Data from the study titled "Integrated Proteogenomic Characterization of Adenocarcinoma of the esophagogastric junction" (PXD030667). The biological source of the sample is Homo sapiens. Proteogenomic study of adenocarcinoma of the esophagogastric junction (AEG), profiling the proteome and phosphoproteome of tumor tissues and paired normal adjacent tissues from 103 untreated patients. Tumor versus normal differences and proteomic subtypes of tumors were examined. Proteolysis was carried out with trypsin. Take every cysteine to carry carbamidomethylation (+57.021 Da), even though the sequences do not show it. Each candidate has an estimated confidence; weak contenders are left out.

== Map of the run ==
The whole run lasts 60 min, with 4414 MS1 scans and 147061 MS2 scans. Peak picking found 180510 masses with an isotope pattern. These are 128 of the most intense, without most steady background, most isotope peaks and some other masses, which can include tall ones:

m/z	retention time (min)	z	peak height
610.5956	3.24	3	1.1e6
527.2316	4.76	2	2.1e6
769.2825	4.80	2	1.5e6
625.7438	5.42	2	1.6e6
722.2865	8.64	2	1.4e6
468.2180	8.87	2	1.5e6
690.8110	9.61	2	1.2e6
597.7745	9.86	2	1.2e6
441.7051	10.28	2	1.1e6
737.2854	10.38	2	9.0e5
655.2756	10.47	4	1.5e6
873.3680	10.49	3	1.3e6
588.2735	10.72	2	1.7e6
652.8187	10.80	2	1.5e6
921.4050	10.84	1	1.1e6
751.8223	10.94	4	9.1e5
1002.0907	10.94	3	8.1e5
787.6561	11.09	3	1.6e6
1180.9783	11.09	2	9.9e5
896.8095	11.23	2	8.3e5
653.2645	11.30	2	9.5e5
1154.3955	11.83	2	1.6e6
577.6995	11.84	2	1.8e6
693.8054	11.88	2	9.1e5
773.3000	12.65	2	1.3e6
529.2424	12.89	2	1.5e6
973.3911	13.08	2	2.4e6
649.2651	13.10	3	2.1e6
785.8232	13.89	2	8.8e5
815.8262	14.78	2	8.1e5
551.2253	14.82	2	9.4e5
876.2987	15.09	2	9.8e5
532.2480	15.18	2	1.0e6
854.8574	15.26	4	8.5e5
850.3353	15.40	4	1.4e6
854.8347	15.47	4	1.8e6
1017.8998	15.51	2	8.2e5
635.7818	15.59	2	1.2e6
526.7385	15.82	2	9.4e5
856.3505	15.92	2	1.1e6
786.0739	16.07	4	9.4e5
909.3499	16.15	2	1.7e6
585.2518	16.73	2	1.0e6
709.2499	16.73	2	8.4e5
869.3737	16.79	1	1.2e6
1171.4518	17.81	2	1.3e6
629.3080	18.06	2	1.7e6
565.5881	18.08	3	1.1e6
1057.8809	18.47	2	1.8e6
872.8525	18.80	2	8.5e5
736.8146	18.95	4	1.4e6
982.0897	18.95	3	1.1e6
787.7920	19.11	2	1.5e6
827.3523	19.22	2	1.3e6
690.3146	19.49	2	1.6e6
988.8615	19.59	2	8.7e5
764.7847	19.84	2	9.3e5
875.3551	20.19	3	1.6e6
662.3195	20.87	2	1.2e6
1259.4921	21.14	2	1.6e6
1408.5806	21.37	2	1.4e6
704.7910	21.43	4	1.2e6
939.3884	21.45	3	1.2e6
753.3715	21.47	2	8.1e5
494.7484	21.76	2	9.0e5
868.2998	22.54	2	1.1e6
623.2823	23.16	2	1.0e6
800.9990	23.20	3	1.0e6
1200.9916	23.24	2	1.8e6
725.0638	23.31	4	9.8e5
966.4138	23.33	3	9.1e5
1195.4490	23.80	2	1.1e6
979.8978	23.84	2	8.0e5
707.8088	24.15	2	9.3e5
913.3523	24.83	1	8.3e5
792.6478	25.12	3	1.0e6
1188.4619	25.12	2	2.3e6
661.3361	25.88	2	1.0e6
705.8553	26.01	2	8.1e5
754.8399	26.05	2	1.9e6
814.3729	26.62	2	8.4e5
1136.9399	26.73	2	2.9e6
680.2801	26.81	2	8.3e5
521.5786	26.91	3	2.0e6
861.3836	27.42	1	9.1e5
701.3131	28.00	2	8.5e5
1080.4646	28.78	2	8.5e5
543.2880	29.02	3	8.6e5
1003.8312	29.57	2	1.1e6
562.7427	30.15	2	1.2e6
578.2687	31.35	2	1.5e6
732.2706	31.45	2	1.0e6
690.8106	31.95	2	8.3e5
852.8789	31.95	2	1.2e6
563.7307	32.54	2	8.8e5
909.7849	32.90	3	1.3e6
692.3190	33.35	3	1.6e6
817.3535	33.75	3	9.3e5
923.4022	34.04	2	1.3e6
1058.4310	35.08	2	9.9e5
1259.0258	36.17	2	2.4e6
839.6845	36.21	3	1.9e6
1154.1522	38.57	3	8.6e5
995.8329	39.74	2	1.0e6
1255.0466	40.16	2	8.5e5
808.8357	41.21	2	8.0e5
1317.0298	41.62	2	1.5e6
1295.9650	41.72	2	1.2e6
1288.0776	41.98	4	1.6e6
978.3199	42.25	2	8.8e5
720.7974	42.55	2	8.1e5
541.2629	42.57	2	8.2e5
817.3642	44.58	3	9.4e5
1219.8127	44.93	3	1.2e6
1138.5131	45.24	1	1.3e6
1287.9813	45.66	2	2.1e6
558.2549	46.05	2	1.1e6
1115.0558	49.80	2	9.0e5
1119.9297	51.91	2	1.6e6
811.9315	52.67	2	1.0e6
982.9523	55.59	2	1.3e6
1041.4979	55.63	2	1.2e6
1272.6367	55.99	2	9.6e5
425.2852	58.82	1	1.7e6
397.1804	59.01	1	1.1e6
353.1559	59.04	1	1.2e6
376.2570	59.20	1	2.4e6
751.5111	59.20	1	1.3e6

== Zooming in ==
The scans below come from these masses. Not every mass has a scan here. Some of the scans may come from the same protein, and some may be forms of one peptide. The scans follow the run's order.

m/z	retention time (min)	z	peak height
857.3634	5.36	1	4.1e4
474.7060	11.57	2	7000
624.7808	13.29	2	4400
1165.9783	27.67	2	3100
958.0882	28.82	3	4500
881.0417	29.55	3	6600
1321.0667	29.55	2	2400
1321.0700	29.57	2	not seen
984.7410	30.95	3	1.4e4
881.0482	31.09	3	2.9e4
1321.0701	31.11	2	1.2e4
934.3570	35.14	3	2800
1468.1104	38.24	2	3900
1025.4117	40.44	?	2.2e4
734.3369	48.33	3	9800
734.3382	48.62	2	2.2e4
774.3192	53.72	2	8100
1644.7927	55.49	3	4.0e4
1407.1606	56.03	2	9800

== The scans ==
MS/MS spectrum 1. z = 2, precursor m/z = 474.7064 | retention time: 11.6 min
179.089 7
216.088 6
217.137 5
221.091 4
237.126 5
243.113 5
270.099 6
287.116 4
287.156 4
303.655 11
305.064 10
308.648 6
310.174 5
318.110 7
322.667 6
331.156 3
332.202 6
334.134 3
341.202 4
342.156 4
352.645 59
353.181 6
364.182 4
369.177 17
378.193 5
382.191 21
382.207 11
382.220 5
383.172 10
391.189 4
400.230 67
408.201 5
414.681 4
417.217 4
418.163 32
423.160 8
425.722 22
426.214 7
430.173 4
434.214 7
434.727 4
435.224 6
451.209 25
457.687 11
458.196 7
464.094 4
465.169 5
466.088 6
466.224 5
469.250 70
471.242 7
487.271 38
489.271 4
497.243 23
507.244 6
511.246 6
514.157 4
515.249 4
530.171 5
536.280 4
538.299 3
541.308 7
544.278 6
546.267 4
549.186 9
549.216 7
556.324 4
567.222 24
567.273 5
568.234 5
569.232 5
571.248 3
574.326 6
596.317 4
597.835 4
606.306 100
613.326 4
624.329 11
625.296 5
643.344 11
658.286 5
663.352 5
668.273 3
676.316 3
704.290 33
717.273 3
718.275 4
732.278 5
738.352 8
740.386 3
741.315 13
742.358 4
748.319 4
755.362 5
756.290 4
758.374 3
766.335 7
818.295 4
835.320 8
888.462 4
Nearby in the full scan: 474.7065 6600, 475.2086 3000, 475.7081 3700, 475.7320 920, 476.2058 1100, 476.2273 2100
Leading candidate: LMHS(+79.97)PAGR
Probability correct: 0.99
Fragment annotation:
217.14 → a2
303.66 → y6-98(2+)
305.06 → int HS(+79.97)
352.65 → y6(2+)
364.18 → b3-18
369.18 → y7-98(2+)
382.19 → b3
382.22 → y4-18
400.23 → y4
418.16 → y7(2+)
425.72 → prec-98(2+)
451.21 → b4-98
469.25 → y5-98
549.19 → b4
549.22 → y5-18
567.22 → y5
606.31 → y6-98
676.32 → b7-98
704.29 → y6
717.27 → b6
756.29 → b7-18
818.30 → y7-17
835.32 → y7

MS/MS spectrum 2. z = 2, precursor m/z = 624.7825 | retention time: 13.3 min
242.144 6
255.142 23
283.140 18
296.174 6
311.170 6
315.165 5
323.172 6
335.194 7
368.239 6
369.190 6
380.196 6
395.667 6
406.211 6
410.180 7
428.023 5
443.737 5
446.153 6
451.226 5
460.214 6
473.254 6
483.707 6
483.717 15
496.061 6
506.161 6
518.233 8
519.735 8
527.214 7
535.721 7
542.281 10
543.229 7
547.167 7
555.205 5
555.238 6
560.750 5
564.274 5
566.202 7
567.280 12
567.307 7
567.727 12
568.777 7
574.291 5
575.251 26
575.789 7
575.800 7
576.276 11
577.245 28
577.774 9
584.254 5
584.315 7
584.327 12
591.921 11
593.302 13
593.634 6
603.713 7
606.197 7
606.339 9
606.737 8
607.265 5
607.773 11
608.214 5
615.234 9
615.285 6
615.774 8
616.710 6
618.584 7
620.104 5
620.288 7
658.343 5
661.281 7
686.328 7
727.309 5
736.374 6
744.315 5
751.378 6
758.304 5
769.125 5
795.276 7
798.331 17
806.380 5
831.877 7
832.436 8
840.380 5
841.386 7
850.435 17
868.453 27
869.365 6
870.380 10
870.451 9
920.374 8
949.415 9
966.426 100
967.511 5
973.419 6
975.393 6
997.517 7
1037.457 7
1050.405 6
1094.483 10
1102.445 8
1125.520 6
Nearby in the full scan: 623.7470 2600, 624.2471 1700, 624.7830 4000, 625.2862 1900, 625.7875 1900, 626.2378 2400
Leading candidate: GPGAPAASS(+79.97)PTQK
Probability correct: 0.80
Alternatives: GPGAPAASSPT(+79.97)QK (prob. 0.10); GPGAPAAS(+79.97)SPTQK (prob. 0.10)
Fragment annotation (top candidate):
255.14 → a4
283.14 → b4
311.17 → int APAA
315.17 → y6-98(2+)
323.17 → int PGAP
380.20 → b5
451.23 → b6
483.72 → y9(2+)
575.80 → prec-98(2+)
615.77 → prec-18(2+)
727.31 → y6
798.33 → y7
868.45 → y9-98
869.37 → y8
949.42 → y9-17
966.43 → y9
1037.46 → y10
1094.48 → y11
1102.45 → b12

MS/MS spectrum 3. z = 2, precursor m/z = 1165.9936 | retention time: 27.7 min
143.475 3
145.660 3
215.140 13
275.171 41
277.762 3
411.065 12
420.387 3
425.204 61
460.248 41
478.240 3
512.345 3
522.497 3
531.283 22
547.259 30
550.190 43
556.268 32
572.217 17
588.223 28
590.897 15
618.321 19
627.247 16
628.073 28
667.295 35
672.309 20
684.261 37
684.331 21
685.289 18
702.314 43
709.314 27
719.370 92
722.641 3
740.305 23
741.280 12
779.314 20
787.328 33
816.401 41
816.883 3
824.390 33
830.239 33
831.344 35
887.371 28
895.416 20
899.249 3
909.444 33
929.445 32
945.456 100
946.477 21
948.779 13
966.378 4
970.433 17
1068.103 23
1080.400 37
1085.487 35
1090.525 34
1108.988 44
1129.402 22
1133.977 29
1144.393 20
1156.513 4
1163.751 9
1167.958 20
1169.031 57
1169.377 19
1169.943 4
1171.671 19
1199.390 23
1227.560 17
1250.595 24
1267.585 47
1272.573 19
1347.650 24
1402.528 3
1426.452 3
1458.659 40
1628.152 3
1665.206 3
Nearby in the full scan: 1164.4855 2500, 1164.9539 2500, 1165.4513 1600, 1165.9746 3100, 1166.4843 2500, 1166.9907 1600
Leading candidate: LEGQCSTES(+79.97)NSLPETSAANQK
Probability correct: 0.45
Alternatives: LEGQCSTESNS(+79.97)LPETSAANQK (prob. 0.20); LEGQCS(+79.97)TESNSLPETSAANQK (prob. 0.15); LEGQCST(+79.97)ESNSLPETSAANQK (prob. 0.10)
Fragment annotation (top candidate):
215.14 → a2
275.17 → y2
460.25 → y4
531.28 → y5
618.32 → y6
719.37 → y7
887.37 → b8-18
945.46 → y9
1169.38 → b10-17

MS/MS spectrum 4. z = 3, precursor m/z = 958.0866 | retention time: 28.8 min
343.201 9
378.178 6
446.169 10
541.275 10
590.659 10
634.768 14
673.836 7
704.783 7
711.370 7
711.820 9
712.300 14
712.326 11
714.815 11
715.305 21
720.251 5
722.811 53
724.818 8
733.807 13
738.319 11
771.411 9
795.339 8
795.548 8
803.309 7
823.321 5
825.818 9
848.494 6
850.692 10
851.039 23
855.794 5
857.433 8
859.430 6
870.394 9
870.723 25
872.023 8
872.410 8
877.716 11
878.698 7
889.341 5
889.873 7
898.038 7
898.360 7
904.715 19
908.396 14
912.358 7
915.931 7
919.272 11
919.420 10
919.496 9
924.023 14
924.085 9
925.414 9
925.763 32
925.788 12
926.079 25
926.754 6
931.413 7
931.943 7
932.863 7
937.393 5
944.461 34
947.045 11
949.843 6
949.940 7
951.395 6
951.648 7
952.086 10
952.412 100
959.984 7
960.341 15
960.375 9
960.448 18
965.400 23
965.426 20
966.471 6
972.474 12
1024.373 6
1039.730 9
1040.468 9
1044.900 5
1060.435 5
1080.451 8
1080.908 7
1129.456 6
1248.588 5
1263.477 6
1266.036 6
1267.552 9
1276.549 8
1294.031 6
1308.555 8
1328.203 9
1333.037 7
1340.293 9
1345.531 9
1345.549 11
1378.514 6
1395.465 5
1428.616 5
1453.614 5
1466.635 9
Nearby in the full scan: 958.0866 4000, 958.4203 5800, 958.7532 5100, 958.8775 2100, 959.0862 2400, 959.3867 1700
Leading candidate: QITGPEEADRPPSMSS(+79.97)HDTASPAAPSR
Probability correct: 0.20
Alternatives: QITGPEEADRPPSMS(+79.97)SHDTASPAAPSR (prob. 0.15); QITGPEEADRPPS(+79.97)MSSHDTASPAAPSR (prob. 0.15); QIT(+79.97)GPEEADRPPSMSSHDTASPAAPSR (prob. 0.10)
Fragment annotation (top candidate):
343.20 → b3
738.32 → b7-17
857.43 → y9
925.41 → prec-98(3+)
952.09 → prec-18(3+)
952.41 → prec-17(3+)
972.47 → y10
1129.46 → b21-17(2+)
1276.55 → y12
1345.55 → y13-18

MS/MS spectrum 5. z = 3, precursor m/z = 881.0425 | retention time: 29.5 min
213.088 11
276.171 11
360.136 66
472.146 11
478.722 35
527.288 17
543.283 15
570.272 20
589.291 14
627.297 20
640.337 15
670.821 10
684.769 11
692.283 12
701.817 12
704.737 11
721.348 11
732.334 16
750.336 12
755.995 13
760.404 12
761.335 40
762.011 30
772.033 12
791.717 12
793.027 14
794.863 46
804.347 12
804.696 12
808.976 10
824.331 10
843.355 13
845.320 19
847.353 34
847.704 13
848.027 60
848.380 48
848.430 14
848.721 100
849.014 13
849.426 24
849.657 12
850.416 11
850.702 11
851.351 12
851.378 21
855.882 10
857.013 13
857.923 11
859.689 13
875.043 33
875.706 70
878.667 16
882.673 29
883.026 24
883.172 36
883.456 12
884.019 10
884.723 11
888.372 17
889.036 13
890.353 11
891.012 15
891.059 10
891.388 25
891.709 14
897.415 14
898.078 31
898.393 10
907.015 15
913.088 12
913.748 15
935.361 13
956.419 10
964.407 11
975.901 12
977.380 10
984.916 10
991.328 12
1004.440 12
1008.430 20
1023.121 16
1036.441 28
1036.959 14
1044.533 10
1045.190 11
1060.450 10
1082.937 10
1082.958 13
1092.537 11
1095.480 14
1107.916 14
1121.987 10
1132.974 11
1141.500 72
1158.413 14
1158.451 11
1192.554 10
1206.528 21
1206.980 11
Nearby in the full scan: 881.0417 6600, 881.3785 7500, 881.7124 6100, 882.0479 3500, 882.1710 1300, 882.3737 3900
Leading candidate: TEEPLGSPHPSGTVES(+79.97)PGEGPQDTR
Probability correct: 0.75
Alternatives: TEEPLGSPHPSGT(+79.97)VESPGEGPQDTR (prob. 0.10)
Fragment annotation (top candidate):
213.09 → b2-18
276.17 → y2
360.14 → b3
478.72 → y9(2+)
570.27 → b5
627.30 → b6
761.34 → y22(3+)
804.35 → y23(3+)
843.36 → b16(2+)
847.35 → y16(2+)
848.38 → prec-98(3+)
848.72 → prec-98(3+) 13C
875.04 → prec-18(3+)
964.41 → y18(2+)
975.90 → b19-18(2+)
984.92 → b19(2+)
1036.44 → y20(2+)
1092.54 → y22-98(2+)
1132.97 → y22-17(2+)
1141.50 → y22(2+)

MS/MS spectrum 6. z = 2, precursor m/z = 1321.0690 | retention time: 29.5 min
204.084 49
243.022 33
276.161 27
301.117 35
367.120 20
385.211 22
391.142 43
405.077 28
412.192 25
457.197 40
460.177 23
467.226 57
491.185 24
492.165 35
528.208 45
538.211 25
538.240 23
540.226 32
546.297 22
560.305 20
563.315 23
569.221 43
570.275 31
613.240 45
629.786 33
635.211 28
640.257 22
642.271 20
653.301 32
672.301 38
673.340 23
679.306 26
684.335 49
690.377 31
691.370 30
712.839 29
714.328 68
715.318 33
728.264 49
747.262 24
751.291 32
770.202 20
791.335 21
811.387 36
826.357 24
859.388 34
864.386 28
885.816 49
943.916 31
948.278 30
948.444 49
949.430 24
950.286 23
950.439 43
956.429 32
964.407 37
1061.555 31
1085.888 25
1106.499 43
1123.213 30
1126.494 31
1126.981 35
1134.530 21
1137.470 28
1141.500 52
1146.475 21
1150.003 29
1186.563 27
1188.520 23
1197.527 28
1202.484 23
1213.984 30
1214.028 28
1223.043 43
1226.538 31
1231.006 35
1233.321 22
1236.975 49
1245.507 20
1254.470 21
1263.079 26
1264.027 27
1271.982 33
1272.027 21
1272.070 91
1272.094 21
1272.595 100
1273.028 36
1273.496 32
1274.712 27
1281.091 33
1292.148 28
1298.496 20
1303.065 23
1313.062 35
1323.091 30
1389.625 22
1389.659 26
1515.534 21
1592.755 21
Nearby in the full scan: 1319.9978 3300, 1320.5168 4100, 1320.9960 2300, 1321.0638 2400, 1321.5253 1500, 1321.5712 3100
Leading candidate: TEEPLGSPHPSGTVES(+79.97)PGEGPQDTR
Probability correct: 0.90
Fragment annotation:
457.20 → b4
570.28 → b5
714.33 → b7
811.39 → b8
859.39 → y8
948.44 → b9
956.43 → y9
964.41 → y18(2+)
1141.50 → y22(2+)
1197.53 → y23-17(2+)
1272.09 → prec-98(2+)
1272.60 → b13-18
1389.66 → b14

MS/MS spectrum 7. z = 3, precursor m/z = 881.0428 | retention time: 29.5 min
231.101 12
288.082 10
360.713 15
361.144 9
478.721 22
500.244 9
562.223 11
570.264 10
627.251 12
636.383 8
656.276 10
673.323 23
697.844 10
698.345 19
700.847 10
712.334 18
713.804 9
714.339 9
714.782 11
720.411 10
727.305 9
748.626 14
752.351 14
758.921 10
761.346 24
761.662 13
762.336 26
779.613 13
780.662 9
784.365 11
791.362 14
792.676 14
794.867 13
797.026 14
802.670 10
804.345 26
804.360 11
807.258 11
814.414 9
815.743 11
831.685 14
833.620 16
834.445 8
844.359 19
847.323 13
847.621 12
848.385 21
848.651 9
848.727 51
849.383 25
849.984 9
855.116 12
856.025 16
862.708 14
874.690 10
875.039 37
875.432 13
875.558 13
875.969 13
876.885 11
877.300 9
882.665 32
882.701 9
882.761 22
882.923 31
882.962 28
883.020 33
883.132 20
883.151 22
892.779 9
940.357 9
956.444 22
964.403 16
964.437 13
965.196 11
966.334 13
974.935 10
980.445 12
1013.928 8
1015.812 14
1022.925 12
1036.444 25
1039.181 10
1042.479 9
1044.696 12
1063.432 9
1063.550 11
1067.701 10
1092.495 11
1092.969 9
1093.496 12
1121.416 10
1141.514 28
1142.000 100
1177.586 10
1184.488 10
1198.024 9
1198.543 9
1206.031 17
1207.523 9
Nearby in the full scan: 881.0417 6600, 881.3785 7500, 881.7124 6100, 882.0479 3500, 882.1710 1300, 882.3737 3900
The same neutral mass as scan 6, in a different charge state and at about the same time. Recurring here: that scan's b7, y9, y18(2+) and y22(2+).
Leading candidate: TEEPLGSPHPSGTVES(+79.97)PGEGPQDTR
Probability correct: 0.85
Fragment annotation:
231.10 → b2
478.72 → y9(2+)
562.22 → y10(2+)
673.32 → y6
714.34 → b7
761.35 → y22(3+)
784.37 → y7-18
804.36 → y23(3+)
848.39 → prec-98(3+)
848.73 → prec-98(3+) 13C
875.04 → prec-18(3+)
956.44 → y9
964.40 → y18(2+)
964.44 → b20-98(2+)
1036.44 → y20(2+)
1092.97 → y21(2+)
1141.51 → y22(2+)
1206.03 → y23(2+)

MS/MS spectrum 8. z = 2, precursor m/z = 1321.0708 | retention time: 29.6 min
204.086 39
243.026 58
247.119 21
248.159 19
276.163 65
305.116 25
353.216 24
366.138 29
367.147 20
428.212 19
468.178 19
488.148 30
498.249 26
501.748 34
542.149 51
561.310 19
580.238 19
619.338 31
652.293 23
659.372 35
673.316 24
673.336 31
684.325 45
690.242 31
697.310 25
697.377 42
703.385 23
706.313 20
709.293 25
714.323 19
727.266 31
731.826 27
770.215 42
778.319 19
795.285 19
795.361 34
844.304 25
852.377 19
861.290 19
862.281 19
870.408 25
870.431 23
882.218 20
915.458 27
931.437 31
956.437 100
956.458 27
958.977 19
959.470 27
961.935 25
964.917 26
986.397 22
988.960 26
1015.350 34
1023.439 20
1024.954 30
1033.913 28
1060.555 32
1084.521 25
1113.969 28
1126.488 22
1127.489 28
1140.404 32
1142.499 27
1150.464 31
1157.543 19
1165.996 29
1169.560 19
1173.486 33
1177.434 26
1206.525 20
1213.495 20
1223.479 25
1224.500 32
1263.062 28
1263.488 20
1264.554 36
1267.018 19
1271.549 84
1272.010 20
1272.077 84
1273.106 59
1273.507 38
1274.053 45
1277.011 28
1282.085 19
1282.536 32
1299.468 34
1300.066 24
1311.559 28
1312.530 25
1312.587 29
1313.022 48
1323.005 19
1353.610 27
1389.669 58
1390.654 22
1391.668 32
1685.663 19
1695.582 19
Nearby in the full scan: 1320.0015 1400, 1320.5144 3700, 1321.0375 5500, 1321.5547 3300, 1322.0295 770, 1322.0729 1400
The same precursor as scan 6 and at about the same time. Shared peaks include that scan's b7, b14 and y9.
Leading candidate: TEEPLGSPHPSGTVES(+79.97)PGEGPQDTR
Probability correct: 0.85
Fragment annotation:
276.16 → y2
673.34 → y6
706.31 → y14-98(2+)
714.32 → b7
956.44 → y9
1272.08 → prec-98(2+)
1312.59 → prec-17(2+)
1389.67 → b14
1685.66 → b16

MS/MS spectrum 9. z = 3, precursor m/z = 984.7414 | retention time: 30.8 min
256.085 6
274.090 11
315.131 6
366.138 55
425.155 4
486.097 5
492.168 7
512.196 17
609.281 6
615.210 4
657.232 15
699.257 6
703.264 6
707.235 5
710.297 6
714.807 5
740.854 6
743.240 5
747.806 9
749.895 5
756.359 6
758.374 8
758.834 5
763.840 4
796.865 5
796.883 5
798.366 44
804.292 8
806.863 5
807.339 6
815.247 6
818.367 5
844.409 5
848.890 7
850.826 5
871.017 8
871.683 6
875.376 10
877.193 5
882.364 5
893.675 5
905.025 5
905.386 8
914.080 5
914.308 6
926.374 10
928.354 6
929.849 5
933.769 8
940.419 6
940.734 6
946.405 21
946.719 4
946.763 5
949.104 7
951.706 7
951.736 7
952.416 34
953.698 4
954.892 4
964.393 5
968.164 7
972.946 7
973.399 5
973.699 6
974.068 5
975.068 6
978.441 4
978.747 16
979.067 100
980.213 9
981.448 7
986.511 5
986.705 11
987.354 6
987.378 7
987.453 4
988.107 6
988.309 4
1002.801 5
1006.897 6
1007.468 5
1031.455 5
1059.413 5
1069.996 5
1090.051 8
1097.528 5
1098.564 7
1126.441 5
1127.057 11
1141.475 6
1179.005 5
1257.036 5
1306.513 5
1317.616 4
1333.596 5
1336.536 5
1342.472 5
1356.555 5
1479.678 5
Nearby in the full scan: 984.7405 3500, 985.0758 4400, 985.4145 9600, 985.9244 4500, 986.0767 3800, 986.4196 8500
Leading candidate: QITGPEEADRPPSMSSHDTAS(+79.97)PAAPS(+79.97)R
Probability correct: 0.20
Alternatives: CHAYNGKCQAVYTSSHCES(+79.97)STLRR (prob. 0.05); QITGPEEADRPPSMSSHDT(+79.97)AS(+79.97)PAAPSR (prob. 0.05)
Fragment annotation (top candidate):
609.28 → b6-17
818.37 → y8-98
928.35 → y17(2+)
978.75 → prec-18(3+)
979.07 → prec-17(3+)
1097.53 → b10

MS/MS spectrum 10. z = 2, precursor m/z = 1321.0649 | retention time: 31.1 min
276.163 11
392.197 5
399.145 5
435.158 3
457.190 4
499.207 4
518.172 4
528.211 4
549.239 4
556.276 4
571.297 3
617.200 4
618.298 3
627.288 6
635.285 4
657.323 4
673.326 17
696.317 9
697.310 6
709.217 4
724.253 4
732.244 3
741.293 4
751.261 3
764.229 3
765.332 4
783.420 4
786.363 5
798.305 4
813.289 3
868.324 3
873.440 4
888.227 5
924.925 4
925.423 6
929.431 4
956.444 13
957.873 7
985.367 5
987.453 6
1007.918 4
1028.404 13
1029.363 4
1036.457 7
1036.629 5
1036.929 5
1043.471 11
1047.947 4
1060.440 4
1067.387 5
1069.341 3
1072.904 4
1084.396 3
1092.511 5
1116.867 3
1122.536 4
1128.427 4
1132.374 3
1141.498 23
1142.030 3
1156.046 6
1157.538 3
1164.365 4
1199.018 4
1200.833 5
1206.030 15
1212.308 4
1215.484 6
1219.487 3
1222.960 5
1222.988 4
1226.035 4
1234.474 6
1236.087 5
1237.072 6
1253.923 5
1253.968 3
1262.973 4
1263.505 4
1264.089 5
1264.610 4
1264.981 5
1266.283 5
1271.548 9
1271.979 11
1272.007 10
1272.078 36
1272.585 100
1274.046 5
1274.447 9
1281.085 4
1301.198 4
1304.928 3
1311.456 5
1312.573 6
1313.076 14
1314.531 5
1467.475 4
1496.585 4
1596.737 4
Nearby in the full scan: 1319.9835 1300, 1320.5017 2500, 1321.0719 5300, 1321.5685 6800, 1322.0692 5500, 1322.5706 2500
The same precursor as scan 6, but 2 min later. A modification may sit on another residue here, which would move the fragments between the two sites. Recurring here: that scan's b4, y9 and y22(2+).
Leading candidate: TEEPLGS(+79.97)PHPSGTVESPGEGPQDTR
Probability correct: 0.85
Alternatives: TEEPLGSPHPSGT(+79.97)VESPGEGPQDTR (prob. 0.05)
Fragment annotation (top candidate):
276.16 → y2
457.19 → b4
627.29 → b6
673.33 → y6
696.32 → b7-98
956.44 → y9
987.45 → y20-98(2+)
1007.92 → y19(2+)
1028.40 → b9
1036.46 → y20(2+)
1043.47 → y10
1092.51 → y22-98(2+)
1141.50 → y22(2+)
1206.03 → y23(2+)
1272.08 → prec-98(2+)
1272.59 → b13-98
1312.57 → prec-17(2+)
1313.08 → prec-17(2+) 13C
1596.74 → y16-17

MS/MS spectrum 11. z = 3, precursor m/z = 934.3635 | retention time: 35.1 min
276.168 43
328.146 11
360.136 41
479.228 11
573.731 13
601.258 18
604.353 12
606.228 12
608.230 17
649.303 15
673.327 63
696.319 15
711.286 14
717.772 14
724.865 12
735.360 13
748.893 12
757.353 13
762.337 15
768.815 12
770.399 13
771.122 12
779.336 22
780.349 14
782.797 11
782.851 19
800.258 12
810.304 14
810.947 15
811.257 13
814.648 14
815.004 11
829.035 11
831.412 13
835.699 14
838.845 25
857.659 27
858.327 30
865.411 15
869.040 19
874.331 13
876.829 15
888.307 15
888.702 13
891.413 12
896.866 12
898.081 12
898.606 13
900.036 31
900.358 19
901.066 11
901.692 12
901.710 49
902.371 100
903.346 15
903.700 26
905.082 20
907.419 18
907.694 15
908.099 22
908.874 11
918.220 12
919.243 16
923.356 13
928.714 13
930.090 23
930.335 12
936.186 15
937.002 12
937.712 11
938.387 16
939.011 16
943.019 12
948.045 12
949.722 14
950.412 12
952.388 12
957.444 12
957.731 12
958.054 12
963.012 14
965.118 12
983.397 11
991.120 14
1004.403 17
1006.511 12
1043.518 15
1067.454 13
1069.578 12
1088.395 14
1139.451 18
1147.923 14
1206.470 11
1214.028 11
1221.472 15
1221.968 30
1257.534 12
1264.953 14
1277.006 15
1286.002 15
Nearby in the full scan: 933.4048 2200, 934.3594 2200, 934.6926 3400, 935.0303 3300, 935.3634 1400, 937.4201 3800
Leading candidate: TEEPLGS(+79.97)PHPSGT(+79.97)VES(+79.97)PGEGPQDTR
Probability correct: 0.30
Alternatives: TEEPLGS(+79.97)PHPS(+79.97)GTVES(+79.97)PGEGPQDTR (prob. 0.20)
Fragment annotation (top candidate):
276.17 → y2
360.14 → b3
673.33 → y6
696.32 → b7-98
814.65 → y22(3+)
874.33 → b16-98(2+)
901.71 → prec-98(3+)
1004.40 → y18(2+)
1221.47 → y22(2+)
1221.97 → y22(2+) 13C
1277.01 → y23-18(2+)
1286.00 → y23(2+)

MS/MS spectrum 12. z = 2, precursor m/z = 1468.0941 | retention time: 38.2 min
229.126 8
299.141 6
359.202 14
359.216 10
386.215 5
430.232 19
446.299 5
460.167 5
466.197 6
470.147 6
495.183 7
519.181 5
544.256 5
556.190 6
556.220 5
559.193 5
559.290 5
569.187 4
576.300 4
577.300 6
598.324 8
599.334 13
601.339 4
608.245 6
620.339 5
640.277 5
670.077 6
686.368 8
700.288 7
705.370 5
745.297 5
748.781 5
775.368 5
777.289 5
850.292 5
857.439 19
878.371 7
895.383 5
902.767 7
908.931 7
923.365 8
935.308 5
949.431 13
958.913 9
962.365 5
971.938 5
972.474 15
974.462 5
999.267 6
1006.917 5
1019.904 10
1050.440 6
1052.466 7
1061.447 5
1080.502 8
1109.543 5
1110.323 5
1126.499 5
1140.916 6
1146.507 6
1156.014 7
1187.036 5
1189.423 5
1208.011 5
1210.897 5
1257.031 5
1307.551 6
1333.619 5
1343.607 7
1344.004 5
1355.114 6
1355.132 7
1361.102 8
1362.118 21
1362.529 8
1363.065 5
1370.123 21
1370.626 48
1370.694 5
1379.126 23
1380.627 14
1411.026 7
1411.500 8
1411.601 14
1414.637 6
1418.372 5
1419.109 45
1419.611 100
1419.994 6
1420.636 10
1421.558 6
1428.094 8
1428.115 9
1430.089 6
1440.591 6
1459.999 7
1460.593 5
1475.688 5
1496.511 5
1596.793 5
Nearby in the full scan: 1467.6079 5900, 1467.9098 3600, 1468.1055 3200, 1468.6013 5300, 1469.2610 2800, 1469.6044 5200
Leading candidate: (-17.03)-QITGPEEADRPPS(+79.97)MSS(+79.97)HDTASPAAPSR
Probability correct: 0.35
Alternatives: (-17.03)-QITGPEEADRPPSMS(+79.97)S(+79.97)HDTASPAAPSR (prob. 0.25); (-17.03)-QITGPEEADRPPS(+79.97)MS(+79.97)SHDTASPAAPSR (prob. 0.25)
Fragment annotation (top candidate):
359.20 → y3
430.23 → y4
598.32 → y6
857.44 → y9
972.47 → y10
1050.44 → y20-98(2+)
1080.50 → b10
1109.54 → y11
1343.61 → b13-98
1419.11 → prec-98(2+)
1419.61 → prec-98(2+) 13C

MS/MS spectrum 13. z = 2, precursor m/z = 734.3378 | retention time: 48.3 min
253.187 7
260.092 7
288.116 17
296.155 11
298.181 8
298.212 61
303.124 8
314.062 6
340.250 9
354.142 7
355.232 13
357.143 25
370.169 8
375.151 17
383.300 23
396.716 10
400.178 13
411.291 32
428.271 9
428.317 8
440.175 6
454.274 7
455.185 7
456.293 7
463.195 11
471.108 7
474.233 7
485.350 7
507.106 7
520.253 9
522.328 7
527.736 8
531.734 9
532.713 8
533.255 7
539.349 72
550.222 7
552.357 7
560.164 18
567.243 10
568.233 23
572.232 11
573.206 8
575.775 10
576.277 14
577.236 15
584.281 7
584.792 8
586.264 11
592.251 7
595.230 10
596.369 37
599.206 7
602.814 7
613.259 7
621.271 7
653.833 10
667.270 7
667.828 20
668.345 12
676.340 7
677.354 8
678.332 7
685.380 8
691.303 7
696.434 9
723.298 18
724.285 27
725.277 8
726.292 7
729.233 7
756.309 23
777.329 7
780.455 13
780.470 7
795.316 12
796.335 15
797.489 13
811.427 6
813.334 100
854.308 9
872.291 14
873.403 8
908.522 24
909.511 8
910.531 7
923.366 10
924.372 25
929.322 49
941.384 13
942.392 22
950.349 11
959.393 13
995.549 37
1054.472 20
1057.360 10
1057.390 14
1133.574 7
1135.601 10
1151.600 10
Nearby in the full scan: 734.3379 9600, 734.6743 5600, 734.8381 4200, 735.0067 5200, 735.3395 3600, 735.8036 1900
Leading candidate: ALLLQGPSQSSS(+79.97)EA
Probability correct: 0.80
Alternatives: ALLLQGPSQSS(+79.97)SEA (prob. 0.15)
Fragment annotation (top candidate):
288.12 → y3-98
298.21 → b3
355.23 → int LLQ
370.17 → int QGPS
375.15 → y4-98
383.30 → a4
411.29 → b4
471.11 → int SSS(+79.97)E
522.33 → b5-17
539.35 → b5
560.16 → y5
596.37 → b6
780.46 → b8
854.31 → y8-18
872.29 → y8
908.52 → b9
929.32 → y9
959.39 → y10-98
995.55 → b10
1057.39 → y10
1151.60 → b12-98

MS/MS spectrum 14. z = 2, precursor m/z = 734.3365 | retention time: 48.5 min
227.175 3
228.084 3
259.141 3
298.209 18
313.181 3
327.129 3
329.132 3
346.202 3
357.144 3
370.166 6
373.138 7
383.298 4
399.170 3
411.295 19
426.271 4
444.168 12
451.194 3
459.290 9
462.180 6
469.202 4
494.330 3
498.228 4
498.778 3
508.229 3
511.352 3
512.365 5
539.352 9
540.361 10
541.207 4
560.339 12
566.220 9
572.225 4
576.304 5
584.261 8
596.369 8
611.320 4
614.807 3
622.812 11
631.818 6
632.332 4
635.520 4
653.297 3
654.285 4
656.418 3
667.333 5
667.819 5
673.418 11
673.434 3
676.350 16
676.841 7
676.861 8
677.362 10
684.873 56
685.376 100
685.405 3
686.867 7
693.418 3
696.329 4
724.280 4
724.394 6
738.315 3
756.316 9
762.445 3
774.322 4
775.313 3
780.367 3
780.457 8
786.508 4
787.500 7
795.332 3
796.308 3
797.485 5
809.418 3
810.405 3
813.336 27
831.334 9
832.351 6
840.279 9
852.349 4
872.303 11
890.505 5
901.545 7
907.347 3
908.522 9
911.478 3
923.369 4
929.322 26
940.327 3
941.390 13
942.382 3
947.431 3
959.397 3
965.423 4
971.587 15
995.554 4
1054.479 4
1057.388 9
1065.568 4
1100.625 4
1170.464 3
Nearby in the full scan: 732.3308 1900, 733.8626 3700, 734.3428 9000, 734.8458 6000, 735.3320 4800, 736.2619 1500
Leading candidate: ALLLQGPSQSS(+79.97)SEA
Probability correct: 0.60
Alternatives: ALLLQGPSQSSS(+79.97)EA (prob. 0.30); ALLLQGPSQS(+79.97)SSEA (prob. 0.05)
Fragment annotation (top candidate):
298.21 → b3
383.30 → a4
411.30 → b4
462.18 → y5-98
539.35 → b5
596.37 → b6
693.42 → b7
762.45 → b8-18
774.32 → y8-98
780.46 → b8
831.33 → y9-98
872.30 → y8
890.51 → b9-18
908.52 → b9
929.32 → y9
959.40 → y10-98
995.55 → b10
1057.39 → y10
1170.46 → y11

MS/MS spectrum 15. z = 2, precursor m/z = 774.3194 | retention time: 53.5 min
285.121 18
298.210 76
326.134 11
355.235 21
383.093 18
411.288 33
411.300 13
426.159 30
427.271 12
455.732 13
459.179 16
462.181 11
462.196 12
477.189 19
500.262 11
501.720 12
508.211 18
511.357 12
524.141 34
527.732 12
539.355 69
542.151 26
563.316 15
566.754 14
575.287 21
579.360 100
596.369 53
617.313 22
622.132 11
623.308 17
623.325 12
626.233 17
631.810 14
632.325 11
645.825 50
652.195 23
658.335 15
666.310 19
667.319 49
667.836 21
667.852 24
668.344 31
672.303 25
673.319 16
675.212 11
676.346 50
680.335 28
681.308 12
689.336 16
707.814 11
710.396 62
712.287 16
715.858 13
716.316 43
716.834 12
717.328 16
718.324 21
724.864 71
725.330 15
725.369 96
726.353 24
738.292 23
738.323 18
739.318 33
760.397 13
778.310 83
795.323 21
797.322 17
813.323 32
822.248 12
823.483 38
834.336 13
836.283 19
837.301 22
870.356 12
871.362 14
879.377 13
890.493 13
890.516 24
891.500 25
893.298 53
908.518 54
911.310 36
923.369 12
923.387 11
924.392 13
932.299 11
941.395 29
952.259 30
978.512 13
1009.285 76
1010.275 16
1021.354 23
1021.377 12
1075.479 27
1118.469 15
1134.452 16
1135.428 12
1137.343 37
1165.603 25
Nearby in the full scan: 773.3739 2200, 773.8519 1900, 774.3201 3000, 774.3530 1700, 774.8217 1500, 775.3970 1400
Leading candidate: ALLLQGPSQSS(+79.97)S(+79.97)EA
Probability correct: 0.40
Alternatives: ALLLQGPSQS(+79.97)SS(+79.97)EA (prob. 0.15); ALLLQGPSQS(+79.97)S(+79.97)SEA (prob. 0.10); ALLLQGPS(+79.97)QSSS(+79.97)EA (prob. 0.10)
Fragment annotation (top candidate):
298.21 → b3
355.24 → int LLQ
383.09 → int QSS(+79.97)
411.30 → b4
511.36 → a5
539.36 → b5
542.15 → y5-98
579.36 → b6-17
596.37 → b6
725.33 → prec-98(2+)
890.52 → b9-18
891.50 → b9-17
908.52 → b9
911.31 → y9-98
952.26 → y8
978.51 → b10-17
1009.29 → y9
1137.34 → y10

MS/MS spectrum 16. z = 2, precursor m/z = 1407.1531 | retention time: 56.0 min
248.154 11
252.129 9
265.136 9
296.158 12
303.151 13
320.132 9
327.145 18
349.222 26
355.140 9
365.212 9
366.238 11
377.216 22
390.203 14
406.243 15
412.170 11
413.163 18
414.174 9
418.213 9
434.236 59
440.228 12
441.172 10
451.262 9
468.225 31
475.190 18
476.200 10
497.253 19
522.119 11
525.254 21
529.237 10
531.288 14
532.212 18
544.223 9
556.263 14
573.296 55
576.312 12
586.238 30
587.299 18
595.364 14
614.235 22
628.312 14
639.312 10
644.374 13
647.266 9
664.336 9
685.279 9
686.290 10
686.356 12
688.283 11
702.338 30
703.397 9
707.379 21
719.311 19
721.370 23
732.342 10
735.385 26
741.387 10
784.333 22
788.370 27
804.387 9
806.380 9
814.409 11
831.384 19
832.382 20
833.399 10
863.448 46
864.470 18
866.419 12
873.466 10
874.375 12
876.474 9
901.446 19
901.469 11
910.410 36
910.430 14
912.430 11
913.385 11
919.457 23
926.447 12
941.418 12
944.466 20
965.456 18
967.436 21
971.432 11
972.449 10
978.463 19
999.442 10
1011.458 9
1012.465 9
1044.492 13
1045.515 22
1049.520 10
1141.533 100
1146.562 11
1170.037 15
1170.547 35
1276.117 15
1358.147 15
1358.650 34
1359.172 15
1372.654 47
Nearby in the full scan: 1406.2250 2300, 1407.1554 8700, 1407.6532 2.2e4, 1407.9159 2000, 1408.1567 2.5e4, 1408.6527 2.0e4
Leading candidate: PS(+79.97)PLGPPCLPVMDPETTLEEPETAR
Probability correct: 0.99
Fragment annotation:
355.14 → int PPC
377.22 → b4-98
434.24 → b5-98
468.23 → int PPCL
475.19 → b4
531.29 → b6-98
532.21 → b5
556.26 → y5-17
573.30 → y5
702.34 → y6
788.37 → b8-98
831.38 → y7
832.38 → y7 13C
901.47 → b9-98
926.45 → y8-18
944.47 → y8
971.43 → a9
999.44 → b9
1044.49 → y18(2+)
1045.52 → y9
1141.53 → y20(2+)
1146.56 → y10
1170.04 → y21(2+)
1170.55 → y21(2+) 13C
1358.15 → prec-98(2+)
1358.65 → prec-98(2+) 13C
1372.65 → y12

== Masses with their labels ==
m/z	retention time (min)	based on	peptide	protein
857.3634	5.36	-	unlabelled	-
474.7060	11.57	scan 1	LMHS(+79.97)PAGR	RGS19
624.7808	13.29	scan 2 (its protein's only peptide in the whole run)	GPGAPAASS(+79.97)PTQK (site uncertain)	CRYBG2 (rests on one peptide)
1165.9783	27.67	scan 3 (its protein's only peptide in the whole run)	LEGQCSTES(+79.97)NSLPETSAANQK (site uncertain)	CCSER1 (rests on one peptide)
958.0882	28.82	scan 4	QITGPEEADRPPSMSS(+79.97)HDTASPAAPSR (only a guess)	RGS19, if the peptide is right
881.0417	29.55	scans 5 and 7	TEEPLGSPHPSGTVES(+79.97)PGEGPQDTR	ZNF446
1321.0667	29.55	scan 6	TEEPLGSPHPSGTVES(+79.97)PGEGPQDTR	ZNF446
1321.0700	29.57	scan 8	TEEPLGSPHPSGTVES(+79.97)PGEGPQDTR	ZNF446
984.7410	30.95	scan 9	QITGPEEADRPPSMSSHDTAS(+79.97)PAAPS(+79.97)R (only a guess)	RGS19, if the peptide is right
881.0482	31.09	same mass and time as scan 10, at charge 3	TEEPLGS(+79.97)PHPSGTVESPGEGPQDTR (site uncertain)	ZNF446
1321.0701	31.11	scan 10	TEEPLGS(+79.97)PHPSGTVESPGEGPQDTR (site uncertain)	ZNF446
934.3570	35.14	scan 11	TEEPLGS(+79.97)PHPSGT(+79.97)VES(+79.97)PGEGPQDTR (only a guess)	ZNF446, if the peptide is right
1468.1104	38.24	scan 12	(-17.03)-QITGPEEADRPPS(+79.97)MSS(+79.97)HDTASPAAPSR (site uncertain)	RGS19
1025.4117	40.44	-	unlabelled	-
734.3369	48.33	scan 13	ALLLQGPSQSSS(+79.97)EA (site uncertain)	RGS19
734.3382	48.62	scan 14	ALLLQGPSQSS(+79.97)SEA (site uncertain)	RGS19
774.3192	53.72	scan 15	ALLLQGPSQSS(+79.97)S(+79.97)EA (only a guess)	RGS19, if the peptide is right
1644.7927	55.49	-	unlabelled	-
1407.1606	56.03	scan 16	PS(+79.97)PLGPPCLPVMDPETTLEEPETAR	ZNF446

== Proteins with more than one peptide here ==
- Scans 1, 12, 13 and 14: 3 peptides of Regulator of G-protein signaling 19 (RGS19, P49795). These scans cover residues 10-36, 94-101 and 204-217 of its 217 residues. Scans 4, 9 and 15 may belong here too.
- Scans 5, 6, 7, 8, 10 and 16: 2 peptides of Zinc finger protein 446 (ZNF446, Q9NWS9). These scans cover residues 2-26 and 131-155 of its 450 residues. Scan 11 may belong here too.